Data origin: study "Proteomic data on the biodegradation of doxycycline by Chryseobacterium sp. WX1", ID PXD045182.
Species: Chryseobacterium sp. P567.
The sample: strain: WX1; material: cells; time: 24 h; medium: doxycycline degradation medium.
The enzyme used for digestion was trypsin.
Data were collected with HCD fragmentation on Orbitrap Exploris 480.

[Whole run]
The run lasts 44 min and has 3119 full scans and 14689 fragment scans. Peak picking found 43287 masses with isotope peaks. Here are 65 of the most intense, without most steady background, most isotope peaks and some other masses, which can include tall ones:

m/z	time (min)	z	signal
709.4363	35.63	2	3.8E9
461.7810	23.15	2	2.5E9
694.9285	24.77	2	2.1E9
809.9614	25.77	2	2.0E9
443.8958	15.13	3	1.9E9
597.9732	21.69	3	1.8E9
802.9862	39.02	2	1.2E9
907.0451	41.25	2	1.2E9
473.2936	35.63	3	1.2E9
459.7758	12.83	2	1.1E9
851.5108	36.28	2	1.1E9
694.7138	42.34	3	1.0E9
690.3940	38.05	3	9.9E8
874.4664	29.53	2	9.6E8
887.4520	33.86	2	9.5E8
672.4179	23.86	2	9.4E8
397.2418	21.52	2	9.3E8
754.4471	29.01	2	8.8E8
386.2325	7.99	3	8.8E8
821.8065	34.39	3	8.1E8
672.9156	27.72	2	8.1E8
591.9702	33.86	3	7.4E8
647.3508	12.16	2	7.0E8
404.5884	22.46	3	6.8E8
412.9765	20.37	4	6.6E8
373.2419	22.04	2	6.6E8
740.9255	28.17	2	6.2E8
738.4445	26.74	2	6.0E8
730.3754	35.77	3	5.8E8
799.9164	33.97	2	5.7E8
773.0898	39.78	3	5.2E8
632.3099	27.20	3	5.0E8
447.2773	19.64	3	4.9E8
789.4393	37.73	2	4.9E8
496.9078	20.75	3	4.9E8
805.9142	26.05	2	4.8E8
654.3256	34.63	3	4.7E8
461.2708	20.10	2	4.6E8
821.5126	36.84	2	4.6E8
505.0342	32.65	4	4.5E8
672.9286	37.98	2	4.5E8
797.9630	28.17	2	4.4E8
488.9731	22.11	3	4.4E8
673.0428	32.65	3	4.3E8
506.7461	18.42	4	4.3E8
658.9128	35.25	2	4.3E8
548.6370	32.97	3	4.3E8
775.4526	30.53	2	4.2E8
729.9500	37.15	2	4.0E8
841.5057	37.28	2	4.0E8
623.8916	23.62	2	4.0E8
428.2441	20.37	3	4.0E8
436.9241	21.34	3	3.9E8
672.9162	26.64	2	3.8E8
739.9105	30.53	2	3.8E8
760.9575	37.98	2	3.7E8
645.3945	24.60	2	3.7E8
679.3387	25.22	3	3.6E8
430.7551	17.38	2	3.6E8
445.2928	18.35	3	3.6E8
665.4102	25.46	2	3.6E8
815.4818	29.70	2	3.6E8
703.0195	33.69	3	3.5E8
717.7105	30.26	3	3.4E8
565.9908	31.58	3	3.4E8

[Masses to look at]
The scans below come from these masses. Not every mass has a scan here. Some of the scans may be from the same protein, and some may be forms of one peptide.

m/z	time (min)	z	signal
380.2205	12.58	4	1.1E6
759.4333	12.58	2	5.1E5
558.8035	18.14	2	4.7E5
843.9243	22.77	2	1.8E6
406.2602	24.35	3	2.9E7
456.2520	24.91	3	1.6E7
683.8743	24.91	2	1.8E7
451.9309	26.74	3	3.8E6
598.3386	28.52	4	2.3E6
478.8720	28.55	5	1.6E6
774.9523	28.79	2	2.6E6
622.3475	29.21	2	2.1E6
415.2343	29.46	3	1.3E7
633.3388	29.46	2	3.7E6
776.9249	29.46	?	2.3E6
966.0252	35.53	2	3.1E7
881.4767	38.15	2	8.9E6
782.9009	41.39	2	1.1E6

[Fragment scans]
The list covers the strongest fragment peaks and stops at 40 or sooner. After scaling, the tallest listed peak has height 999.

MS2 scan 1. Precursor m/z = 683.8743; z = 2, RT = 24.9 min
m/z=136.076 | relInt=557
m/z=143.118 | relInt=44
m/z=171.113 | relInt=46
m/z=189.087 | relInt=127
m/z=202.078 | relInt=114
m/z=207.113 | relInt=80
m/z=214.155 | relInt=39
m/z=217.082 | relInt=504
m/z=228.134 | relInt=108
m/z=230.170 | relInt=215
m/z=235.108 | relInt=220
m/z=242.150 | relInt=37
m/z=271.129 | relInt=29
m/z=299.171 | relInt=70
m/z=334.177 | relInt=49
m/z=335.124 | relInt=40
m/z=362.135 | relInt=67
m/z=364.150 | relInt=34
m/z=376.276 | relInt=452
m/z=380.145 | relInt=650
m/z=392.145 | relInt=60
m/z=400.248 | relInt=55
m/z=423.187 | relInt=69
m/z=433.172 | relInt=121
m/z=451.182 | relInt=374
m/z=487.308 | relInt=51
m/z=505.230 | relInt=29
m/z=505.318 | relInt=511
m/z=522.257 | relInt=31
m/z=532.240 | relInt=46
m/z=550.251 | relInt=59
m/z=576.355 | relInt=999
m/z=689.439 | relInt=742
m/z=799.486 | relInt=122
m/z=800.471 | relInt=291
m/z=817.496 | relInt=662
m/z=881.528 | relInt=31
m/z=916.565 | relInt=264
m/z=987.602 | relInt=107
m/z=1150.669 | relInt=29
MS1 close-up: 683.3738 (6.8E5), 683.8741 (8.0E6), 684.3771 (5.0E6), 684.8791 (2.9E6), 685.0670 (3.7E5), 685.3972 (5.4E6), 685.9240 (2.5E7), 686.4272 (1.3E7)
Fragment ions:
376.28,y1
505.32,y2
576.36,y3
689.44,y4
817.50,y5
916.57,y6
987.60,y7
1150.67,y8
217.08,b2
380.15,b3
451.18,b4
550.25,b5
487.31,y2-H2O
799.49,y5-H2O
800.47,y5-NH3
400.25,y5-H2O(2+)
362.14,b3-H2O
433.17,b4-H2O
532.24,b5-H2O
189.09,a2
423.19,a4
522.26,a5
143.12,int AV-CO
171.11,int AV
207.11,int YA-CO
214.16,int QL-CO
228.13,int VQ
235.11,int YA
242.15,int QL
299.17,int AVQ
334.18,int YAV
364.15,int EYA
136.08,imm(Y)
230.17,intact tag
Possible identities: {"SEYAVQLAEK(tmt)": "99%"}
From: Small ribosomal subunit protein uS4 (rpsD, A0A1Z3W7N0, Chryseobacterium indologenes)

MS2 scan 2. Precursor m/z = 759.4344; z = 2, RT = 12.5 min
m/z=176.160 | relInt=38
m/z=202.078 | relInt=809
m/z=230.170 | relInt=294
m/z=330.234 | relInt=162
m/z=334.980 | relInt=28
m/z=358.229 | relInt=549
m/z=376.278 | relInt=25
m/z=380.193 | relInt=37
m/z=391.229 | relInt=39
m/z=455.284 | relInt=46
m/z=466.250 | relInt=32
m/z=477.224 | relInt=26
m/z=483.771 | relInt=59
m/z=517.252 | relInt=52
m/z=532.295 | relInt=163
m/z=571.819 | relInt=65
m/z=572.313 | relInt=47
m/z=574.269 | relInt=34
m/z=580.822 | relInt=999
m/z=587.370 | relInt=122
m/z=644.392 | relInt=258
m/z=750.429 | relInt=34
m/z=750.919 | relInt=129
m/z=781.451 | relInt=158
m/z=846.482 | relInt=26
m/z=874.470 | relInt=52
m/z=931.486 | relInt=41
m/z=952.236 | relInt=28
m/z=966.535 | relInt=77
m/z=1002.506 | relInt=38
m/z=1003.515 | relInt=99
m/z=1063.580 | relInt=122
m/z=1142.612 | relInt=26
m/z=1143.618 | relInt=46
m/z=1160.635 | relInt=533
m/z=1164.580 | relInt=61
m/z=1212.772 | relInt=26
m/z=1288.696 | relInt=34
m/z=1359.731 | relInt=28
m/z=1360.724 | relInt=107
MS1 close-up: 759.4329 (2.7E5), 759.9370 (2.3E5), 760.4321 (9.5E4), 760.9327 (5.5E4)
Fragment ions:
376.28,y1
587.37,y3
644.39,y4
781.45,y5
391.23,y5(2+)
966.54,y7
483.77,y7(2+)
1063.58,y8
532.30,y8(2+)
1160.64,y9
580.82,y9(2+)
358.23,b1
455.28,b2
874.47,b6
931.49,b7
466.25,b7(2+)
1143.62,y9-NH3
572.31,y9-NH3(2+)
330.23,a1
846.48,a6
750.43,p-H2O(2+)
750.92,p-NH3(2+)
380.19,int PPGQ
517.25,int PPGQH
574.27,int PPGQHG
230.17,intact tag
Possible identities: {"(tmt)-QPPGQHGPNK(tmt)": "99%"}
From: Small ribosomal subunit protein uS4 (rpsD, A0A1Z3W7N0, Chryseobacterium indologenes)

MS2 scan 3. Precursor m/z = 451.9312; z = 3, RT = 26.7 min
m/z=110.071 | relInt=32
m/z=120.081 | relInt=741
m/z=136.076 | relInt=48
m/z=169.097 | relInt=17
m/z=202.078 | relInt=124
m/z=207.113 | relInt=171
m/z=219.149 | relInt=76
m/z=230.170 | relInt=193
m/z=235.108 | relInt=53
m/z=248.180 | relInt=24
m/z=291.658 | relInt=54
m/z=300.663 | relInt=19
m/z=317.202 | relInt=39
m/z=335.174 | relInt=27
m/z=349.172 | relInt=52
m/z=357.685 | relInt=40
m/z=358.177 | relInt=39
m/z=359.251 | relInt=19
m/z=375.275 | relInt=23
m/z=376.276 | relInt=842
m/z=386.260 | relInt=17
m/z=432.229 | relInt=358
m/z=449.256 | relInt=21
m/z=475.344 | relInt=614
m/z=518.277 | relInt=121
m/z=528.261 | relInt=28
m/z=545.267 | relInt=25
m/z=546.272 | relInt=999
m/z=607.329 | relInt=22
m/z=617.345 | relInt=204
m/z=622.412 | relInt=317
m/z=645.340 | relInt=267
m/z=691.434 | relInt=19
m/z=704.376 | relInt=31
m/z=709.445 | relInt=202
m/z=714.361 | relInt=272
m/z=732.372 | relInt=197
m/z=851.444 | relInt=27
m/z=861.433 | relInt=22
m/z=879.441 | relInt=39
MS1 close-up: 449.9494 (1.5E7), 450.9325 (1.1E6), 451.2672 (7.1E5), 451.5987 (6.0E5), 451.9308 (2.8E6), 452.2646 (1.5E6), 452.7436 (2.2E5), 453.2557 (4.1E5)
Fragment ions:
376.28,y1
475.34,y2
622.41,y3
709.45,y4
317.20,b1
432.23,b2
546.27,b3
645.34,b4
732.37,b5
879.44,b6
359.25,y1-NH3
691.43,y4-H2O
528.26,b3-H2O
714.36,b5-H2O
861.43,b6-H2O
518.28,a3
617.35,a4
704.38,a5
851.44,a6
207.11,int SF-CO
235.11,int SF
120.08,imm(F)
230.17,intact tag
Possible identities: {"(tmt)-SDNVSFVK(tmt)": "99%"}
From: M28 family peptidase (EU348_17655, A0A411DRA9, Chryseobacterium indologenes)

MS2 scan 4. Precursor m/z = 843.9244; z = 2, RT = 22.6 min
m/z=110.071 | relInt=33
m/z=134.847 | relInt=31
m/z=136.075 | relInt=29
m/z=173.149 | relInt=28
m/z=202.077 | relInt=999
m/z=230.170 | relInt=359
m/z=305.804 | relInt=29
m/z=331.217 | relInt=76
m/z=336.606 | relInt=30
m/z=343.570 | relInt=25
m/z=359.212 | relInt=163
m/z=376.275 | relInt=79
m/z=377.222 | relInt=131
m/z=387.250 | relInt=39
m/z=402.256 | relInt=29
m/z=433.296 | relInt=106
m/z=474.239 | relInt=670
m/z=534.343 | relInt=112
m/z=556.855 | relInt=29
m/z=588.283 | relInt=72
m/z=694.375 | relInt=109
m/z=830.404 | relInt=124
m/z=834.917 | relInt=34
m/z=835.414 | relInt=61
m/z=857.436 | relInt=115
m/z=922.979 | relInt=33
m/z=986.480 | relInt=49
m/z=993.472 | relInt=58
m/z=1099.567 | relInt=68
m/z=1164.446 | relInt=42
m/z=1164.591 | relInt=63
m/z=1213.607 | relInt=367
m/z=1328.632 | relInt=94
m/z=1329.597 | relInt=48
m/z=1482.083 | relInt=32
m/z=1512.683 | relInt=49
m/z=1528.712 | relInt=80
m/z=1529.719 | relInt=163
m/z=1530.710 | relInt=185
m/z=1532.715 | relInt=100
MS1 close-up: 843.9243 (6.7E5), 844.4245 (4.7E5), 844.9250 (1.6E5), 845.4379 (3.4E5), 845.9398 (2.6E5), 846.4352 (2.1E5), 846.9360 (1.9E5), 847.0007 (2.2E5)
Fragment ions:
376.28,y1
433.30,y2
534.34,y3
694.38,y4
857.44,y5
986.48,y6
1099.57,y7
1213.61,y8
1328.63,y9
359.21,b1
474.24,b2
588.28,b3
830.40,b5
993.47,b6
331.22,a1
834.92,p-H2O(2+)
835.41,p-NH3(2+)
136.08,imm(Y)
230.17,intact tag
Possible identities: {"(tmt)-EN(deam)NLEYC(cam)TGK(tmt)": "99%"}
From: M28 family peptidase (EU348_17655, A0A411DRA9, Chryseobacterium indologenes)

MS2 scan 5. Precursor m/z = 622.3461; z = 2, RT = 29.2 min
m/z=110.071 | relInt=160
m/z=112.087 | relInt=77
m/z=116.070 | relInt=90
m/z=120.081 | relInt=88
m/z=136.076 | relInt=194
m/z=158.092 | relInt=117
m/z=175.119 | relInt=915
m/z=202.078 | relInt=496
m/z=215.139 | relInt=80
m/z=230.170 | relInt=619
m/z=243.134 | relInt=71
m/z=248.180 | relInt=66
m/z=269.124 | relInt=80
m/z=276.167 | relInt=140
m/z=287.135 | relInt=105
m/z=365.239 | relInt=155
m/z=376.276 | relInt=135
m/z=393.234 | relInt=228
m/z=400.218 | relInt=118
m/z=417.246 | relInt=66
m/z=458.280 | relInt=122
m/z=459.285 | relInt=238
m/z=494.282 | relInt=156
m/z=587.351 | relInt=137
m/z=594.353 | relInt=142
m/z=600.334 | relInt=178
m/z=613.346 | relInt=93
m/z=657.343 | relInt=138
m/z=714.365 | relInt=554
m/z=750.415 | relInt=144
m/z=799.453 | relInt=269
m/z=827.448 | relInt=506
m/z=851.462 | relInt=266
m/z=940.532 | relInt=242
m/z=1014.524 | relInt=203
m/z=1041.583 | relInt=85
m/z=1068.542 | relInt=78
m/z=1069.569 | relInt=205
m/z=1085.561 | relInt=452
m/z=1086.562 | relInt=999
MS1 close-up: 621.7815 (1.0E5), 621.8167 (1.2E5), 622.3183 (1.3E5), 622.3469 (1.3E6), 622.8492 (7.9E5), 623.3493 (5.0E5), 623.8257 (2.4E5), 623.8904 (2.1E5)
Fragment ions:
175.12,y1
417.25,y3
587.35,y5
750.42,y6
851.46,y7
393.23,b1
494.28,b2
657.34,b3
714.37,b4
827.45,b5
940.53,b6
1069.57,b7
158.09,y1-NH3
287.14,y2-NH3
400.22,y3-NH3
365.24,a1
799.45,a5
1041.58,a7
613.35,p-H2O(2+)
215.14,int LE-CO
243.13,int LE
112.09,imm(R-NH3)
136.08,imm(Y)
230.17,intact tag
Possible identities: {"(tmt)-YTYGILER": "99%"}
From: Small ribosomal subunit protein uS4 (rpsD, A0A1Z3W7N0, Chryseobacterium indologenes)

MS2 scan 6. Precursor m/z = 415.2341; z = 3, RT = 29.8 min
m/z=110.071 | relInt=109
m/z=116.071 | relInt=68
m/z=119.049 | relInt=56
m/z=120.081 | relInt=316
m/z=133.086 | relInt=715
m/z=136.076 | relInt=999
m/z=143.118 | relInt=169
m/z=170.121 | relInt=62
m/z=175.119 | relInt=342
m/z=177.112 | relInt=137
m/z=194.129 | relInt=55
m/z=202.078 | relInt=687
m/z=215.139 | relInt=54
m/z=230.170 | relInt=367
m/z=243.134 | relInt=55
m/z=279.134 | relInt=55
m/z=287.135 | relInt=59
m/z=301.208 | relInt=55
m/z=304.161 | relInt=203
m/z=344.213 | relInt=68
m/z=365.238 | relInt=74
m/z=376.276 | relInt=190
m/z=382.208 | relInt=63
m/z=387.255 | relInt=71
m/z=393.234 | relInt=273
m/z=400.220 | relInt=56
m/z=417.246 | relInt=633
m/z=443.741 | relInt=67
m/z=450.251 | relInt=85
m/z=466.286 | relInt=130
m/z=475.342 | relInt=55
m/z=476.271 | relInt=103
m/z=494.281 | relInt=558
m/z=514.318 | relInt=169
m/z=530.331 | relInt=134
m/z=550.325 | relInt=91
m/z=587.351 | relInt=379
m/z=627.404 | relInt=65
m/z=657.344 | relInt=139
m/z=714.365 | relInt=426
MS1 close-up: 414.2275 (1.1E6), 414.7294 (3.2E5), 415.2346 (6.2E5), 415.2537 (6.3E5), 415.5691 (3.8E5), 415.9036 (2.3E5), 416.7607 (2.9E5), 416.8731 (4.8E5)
Same neutral mass as scan 5, in a different charge state. Shared peaks include that scan's b1, b2, b3, b4, y1, y3 and y5.
Fragment ions:
175.12,y1
304.16,y2
417.25,y3
530.33,y4
587.35,y5
393.23,b1
494.28,b2
657.34,b3
714.37,b4
287.14,y2-NH3
400.22,y3-NH3
476.27,b2-H2O
365.24,a1
466.29,a2
215.14,int LE-CO
243.13,int LE
136.08,imm(Y)
230.17,intact tag
Possible identities: {"(tmt)-YTYGILER": "99%"}
From: Small ribosomal subunit protein uS4 (rpsD, A0A1Z3W7N0, Chryseobacterium indologenes)

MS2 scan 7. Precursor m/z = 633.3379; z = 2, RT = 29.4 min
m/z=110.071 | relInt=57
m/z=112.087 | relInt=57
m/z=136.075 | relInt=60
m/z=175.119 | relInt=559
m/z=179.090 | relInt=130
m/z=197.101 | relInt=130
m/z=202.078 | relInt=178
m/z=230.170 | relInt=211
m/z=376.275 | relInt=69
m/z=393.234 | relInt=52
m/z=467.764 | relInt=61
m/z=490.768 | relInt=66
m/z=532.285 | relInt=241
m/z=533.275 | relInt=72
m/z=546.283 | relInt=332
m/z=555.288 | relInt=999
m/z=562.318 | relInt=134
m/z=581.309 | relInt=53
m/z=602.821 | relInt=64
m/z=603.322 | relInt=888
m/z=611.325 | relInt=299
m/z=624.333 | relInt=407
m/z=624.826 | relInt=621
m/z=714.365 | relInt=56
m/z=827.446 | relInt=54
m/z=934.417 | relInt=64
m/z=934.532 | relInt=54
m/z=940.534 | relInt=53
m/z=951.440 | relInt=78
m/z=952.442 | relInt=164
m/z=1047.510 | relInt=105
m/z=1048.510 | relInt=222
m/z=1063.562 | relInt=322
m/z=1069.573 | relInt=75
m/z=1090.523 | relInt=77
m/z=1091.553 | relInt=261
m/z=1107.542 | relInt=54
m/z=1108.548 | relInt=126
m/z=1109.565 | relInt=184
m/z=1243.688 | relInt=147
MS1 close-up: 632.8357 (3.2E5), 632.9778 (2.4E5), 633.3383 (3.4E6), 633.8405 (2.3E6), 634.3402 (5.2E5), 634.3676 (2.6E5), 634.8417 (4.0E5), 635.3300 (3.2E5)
Against scan 6, the neutral mass is about 21.98 Da heavier. Recurring here: that scan's b1, b4 and y1.
Fragment ions:
175.12,y1
393.23,b1
714.37,b4
827.45,b5
940.53,b6
1091.55,b7
1063.56,a7
624.33,p-H2O(2+)
624.83,p-NH3(2+)
112.09,imm(R-NH3)
136.08,imm(Y)
230.17,intact tag
Possible identities: {"(tmt)-YTYGILER with a sodium ion in place of a proton (+21.982 Da) (unlocalised)": "90%"}
From: Small ribosomal subunit protein uS4 (rpsD, A0A1Z3W7N0, Chryseobacterium indologenes)

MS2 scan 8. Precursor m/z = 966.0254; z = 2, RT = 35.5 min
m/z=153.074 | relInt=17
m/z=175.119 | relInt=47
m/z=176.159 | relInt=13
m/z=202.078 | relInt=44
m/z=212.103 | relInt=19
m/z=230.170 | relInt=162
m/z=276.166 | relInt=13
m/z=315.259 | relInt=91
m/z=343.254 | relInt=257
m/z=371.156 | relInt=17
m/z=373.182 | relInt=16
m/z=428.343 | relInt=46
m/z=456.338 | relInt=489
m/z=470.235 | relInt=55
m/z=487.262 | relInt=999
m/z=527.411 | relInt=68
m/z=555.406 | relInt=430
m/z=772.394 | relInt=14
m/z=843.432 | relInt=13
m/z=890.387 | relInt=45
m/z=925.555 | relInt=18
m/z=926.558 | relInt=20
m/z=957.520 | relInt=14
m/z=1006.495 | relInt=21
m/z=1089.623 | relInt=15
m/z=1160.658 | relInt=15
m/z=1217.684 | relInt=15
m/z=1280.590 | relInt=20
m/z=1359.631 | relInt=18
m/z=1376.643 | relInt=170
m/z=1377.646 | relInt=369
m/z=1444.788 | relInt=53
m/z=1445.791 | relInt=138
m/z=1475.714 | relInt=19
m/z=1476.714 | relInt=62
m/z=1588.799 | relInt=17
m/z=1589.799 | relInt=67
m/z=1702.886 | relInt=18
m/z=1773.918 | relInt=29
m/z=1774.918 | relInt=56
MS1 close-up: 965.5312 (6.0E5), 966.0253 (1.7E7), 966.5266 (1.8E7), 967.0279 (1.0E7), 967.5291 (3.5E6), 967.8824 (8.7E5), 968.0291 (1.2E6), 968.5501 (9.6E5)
Fragment ions:
175.12,y1
276.17,y2
487.26,y4
772.39,y7
843.43,y8
1006.50,y9
1376.64,y13
1475.71,y14
1588.80,y15
343.25,b1
456.34,b2
555.41,b3
925.56,b7
1444.79,b12
373.18,y3-NH3
470.24,y4-NH3
315.26,a1
428.34,a2
527.41,a3
957.52,p-NH3(2+)
212.10,int PN
371.16,int PGSE
230.17,intact tag
926.56,b7 isotope
Possible identities: {"(tmt)-LLVPGSEYAGIDPNTR": "75%", "(tmt)-ILVPGSEYAGIDPNTR": "25%"}
The sequence fits with Ile and with Leu.
From: Type IX secretion system outer membrane channel protein PorV (porV, A0A411DIV8, Chryseobacterium indologenes)

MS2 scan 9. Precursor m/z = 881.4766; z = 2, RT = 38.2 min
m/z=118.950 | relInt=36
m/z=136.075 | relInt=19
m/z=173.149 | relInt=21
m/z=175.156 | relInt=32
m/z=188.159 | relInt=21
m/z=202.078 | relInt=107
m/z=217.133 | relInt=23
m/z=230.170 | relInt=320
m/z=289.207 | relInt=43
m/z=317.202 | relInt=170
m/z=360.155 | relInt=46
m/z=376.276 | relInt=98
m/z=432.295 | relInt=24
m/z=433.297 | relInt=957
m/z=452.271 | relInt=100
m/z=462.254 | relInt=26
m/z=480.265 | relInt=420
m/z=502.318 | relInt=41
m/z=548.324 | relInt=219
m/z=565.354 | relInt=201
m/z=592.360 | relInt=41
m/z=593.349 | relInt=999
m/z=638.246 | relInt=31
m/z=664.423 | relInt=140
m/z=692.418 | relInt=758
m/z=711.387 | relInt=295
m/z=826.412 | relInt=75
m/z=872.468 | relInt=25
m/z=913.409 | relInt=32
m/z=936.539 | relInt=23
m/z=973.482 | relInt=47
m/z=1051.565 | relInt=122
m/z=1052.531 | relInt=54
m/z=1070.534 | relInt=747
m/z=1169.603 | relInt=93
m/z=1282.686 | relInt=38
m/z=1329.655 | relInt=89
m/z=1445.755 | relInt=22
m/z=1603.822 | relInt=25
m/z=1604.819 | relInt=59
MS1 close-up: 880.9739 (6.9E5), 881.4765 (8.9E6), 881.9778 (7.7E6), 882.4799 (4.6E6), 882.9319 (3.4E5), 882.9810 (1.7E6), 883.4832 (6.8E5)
Fragment ions:
376.28,y1
433.30,y2
548.32,y3
711.39,y4
826.41,y5
973.48,y6
1070.53,y7
1169.60,y8
1282.69,y9
1445.76,y10
317.20,b1
480.27,b2
593.35,b3
692.42,b4
936.54,b6
1051.57,b7
1329.66,b9
1052.53,y7-H2O
462.25,b2-H2O
289.21,a1
452.27,a2
565.35,a3
664.42,a4
872.47,p-H2O(2+)
360.16,int PFD
638.25,int PFDYN(deam)
136.08,imm(Y)
230.17,intact tag
Possible identities: {"(tmt)-SYLVPFDYN(deam)GK(tmt)": "99%"}
From: M28 family peptidase (EU348_17655, A0A411DRA9, Chryseobacterium indologenes)

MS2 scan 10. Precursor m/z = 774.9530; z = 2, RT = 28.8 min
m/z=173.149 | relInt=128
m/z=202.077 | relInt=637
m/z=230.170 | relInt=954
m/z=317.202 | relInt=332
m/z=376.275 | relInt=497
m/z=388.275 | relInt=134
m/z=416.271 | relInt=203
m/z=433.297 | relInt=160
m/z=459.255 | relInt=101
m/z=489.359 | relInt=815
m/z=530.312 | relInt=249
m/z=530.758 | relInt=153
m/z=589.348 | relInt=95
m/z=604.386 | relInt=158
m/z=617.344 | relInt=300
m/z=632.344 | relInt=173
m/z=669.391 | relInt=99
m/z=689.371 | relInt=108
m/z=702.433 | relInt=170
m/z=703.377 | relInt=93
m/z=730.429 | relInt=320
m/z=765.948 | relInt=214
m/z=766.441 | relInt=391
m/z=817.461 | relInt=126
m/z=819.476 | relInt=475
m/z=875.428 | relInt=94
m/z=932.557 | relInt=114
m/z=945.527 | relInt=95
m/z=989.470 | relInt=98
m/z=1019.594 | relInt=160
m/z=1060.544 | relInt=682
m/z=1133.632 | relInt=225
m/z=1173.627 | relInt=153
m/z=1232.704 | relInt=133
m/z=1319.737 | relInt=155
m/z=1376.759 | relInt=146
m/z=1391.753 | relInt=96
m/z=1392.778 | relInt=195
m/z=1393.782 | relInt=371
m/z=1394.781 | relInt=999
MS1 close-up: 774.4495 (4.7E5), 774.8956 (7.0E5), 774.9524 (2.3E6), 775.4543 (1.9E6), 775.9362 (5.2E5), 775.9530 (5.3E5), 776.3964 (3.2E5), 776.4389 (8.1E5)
Fragment ions:
376.28,y1
489.36,y2
604.39,y3
819.48,y5
932.56,y6
1019.59,y7
1133.63,y8
1232.70,y9
317.20,b1
416.27,b2
530.31,b3
617.34,b4
730.43,b5
817.46,b6
945.53,b7
1060.54,b8
1173.63,b9
388.28,a2
589.35,a4
702.43,a5
765.95,p-H2O(2+)
766.44,p-NH3(2+)
230.17,intact tag
Possible identities: {"(tmt)-SVNSISQDLK(tmt)": "99%"}
From: Type 1 glutamine amidotransferase (EU348_09865, A0A411DM82, Chryseobacterium indologenes)

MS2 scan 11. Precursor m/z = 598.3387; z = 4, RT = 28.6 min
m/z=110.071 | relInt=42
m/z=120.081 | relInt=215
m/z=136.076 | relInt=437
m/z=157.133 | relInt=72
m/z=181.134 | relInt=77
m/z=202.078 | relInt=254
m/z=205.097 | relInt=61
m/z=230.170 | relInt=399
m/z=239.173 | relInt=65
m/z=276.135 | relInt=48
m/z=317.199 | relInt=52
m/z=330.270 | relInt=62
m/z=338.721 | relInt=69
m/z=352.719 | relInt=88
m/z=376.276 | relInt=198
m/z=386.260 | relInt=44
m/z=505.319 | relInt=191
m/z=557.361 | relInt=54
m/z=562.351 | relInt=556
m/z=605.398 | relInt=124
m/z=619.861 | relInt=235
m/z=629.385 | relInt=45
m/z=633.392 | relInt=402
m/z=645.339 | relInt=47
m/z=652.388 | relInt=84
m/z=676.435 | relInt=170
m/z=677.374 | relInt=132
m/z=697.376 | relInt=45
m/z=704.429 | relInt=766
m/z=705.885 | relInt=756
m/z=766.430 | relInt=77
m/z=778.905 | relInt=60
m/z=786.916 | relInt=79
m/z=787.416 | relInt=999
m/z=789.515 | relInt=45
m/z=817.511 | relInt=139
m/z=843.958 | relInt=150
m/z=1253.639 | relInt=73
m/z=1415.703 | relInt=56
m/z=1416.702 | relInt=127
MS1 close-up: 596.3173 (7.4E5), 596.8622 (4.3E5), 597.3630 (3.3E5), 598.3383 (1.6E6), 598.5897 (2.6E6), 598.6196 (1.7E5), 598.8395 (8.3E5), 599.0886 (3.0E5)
Fragment ions:
376.28,y1
505.32,y2
652.39,y3
766.43,y4
619.86,y6(2+)
677.37,y7(2+)
705.89,y8(2+)
787.42,y9(2+)
843.96,y10(2+)
562.35,b3
633.39,b4
317.20,b4(2+)
704.43,b5
352.72,b5(2+)
817.51,b6
697.38,y8-NH3(2+)
778.91,y9-NH3(2+)
330.27,a1
605.40,a4
676.44,a5
789.52,a6
205.10,int FG
276.14,int FGA
645.34,int GDDK(tmt)
120.08,imm(F)
136.08,imm(Y)
230.17,intact tag
Possible identities: {"K(tmt)FGAAIYGDDK(tmt)NFEK(tmt)": "99%"}
From: Small ribosomal subunit protein uS4 (rpsD, A0A1Z3W7N0, Chryseobacterium indologenes)

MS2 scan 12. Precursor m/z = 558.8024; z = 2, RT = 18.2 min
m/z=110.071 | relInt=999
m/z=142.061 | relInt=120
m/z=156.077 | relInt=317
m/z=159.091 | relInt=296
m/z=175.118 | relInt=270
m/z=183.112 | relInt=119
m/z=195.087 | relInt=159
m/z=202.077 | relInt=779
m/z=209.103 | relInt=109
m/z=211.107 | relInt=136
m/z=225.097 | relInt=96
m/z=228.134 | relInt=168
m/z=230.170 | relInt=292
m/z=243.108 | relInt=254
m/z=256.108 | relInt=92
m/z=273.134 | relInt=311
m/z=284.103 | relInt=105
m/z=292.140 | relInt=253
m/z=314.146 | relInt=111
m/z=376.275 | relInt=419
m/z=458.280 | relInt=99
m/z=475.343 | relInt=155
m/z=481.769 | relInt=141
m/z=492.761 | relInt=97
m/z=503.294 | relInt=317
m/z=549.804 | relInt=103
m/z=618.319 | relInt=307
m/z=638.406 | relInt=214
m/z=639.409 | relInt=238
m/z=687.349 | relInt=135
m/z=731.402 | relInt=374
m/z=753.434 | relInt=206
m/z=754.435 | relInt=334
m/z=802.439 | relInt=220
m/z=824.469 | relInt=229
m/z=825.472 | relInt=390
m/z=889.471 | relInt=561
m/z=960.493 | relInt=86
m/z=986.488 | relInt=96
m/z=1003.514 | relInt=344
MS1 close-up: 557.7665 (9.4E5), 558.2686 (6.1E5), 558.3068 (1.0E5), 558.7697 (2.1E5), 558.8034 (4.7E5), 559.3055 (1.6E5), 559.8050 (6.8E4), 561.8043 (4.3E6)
Fragment ions:
175.12,y1
503.29,y4
618.32,y5
731.40,y6
802.44,y7
889.47,y8
1003.51,y9
228.13,b2
986.49,y9-NH3
211.11,b2-NH3
Possible identities: {"INSALDNTLR": "99%"}
From: Type IX secretion system outer membrane channel protein PorV (porV, A0A411DIV8, Chryseobacterium indologenes)

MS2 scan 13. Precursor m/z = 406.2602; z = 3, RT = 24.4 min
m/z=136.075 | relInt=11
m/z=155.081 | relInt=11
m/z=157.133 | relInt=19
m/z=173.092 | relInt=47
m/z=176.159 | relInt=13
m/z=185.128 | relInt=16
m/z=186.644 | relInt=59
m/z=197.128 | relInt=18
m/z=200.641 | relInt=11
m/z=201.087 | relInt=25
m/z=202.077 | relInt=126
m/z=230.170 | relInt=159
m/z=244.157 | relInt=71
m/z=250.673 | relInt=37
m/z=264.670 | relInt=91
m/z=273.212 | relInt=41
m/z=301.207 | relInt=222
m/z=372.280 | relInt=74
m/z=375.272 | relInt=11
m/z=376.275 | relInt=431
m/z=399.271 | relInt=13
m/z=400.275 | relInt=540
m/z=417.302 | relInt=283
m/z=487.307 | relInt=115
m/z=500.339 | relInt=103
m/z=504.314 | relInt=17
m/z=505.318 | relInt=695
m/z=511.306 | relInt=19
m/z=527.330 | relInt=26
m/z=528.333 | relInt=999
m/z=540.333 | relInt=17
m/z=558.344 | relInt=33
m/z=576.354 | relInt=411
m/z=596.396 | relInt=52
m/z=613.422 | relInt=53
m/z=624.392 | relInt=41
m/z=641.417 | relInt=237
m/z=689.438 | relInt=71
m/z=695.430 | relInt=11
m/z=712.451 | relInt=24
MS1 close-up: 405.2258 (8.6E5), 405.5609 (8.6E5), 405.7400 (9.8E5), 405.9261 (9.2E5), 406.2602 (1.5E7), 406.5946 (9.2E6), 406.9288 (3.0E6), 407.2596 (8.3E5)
Against scan 1, this peptide measures about 149.98 Da lighter. Recurring here: that scan's y1, y2, y3 and y4. Shifted by that mass: scan 1's b4 to 301.21 (b1 here), b5 to 400.28 (b2 here).
Fragment ions:
376.28,y1
505.32,y2
576.35,y3
689.44,y4
301.21,b1
400.28,b2
528.33,b3
641.42,b4
712.45,b5
487.31,y2-H2O
244.16,y2-H2O(2+)
558.34,y3-H2O
511.31,b3-NH3
624.39,b4-NH3
695.43,b5-NH3
273.21,a1
372.28,a2
500.34,a3
613.42,a4
157.13,int LA-CO
173.09,int AE-CO
185.13,int LA
201.09,int AE
230.17,intact tag
Possible identities: {"(tmt)-AVQLAEK(tmt)": "99%"}
From: Small ribosomal subunit protein uS4 (rpsD, A0A1Z3W7N0, Chryseobacterium indologenes)

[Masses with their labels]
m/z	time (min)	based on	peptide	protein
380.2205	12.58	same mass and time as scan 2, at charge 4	(tmt)-QPPGQHGPNK(tmt)	rpsD
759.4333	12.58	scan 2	(tmt)-QPPGQHGPNK(tmt)	rpsD
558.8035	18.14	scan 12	INSALDNTLR	porV
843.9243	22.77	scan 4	(tmt)-EN(deam)NLEYC(cam)TGK(tmt)	M28 family peptidase (A0A411DRA9)
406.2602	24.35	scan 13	(tmt)-AVQLAEK(tmt)	rpsD
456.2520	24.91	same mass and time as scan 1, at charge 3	SEYAVQLAEK(tmt)	rpsD
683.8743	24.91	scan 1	SEYAVQLAEK(tmt)	rpsD
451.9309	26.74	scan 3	(tmt)-SDNVSFVK(tmt)	M28 family peptidase (A0A411DRA9)
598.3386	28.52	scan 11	K(tmt)FGAAIYGDDK(tmt)NFEK(tmt)	rpsD
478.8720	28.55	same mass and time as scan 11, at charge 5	K(tmt)FGAAIYGDDK(tmt)NFEK(tmt)	rpsD
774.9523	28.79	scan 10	(tmt)-SVNSISQDLK(tmt)	Type 1 glutamine amidotransferase (A0A411DM82)
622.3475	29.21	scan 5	(tmt)-YTYGILER	rpsD
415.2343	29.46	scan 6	(tmt)-YTYGILER	rpsD
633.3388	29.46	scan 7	(tmt)-YTYGILER with a sodium ion in place of a proton (+21.982 Da) (unlocalised)	rpsD
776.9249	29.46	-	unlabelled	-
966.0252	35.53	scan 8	(tmt)-LLVPGSEYAGIDPNTR (I or L uncertain)	porV
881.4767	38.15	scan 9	(tmt)-SYLVPFDYN(deam)GK(tmt)	M28 family peptidase (A0A411DRA9)
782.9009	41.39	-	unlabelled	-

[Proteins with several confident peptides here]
- Scans 1, 2, 5, 6, 7, 11 and 13: 5 peptides of Small ribosomal subunit protein uS4 (rpsD, A0A1Z3W7N0, Chryseobacterium indologenes). These scans cover residues 14-28, 32-41, 48-57 and 62-69 of its 202 residues.
- Scans 3, 4 and 9: 3 peptides of M28 family peptidase (EU348_17655, A0A411DRA9, Chryseobacterium indologenes). These scans cover residues 61-81 and 236-243 of its 306 residues.
- Scans 8 and 12: 2 peptides of Type IX secretion system outer membrane channel protein PorV (porV, A0A411DIV8, Chryseobacterium indologenes). These scans cover residues 265-280 and 362-371 of its 387 residues.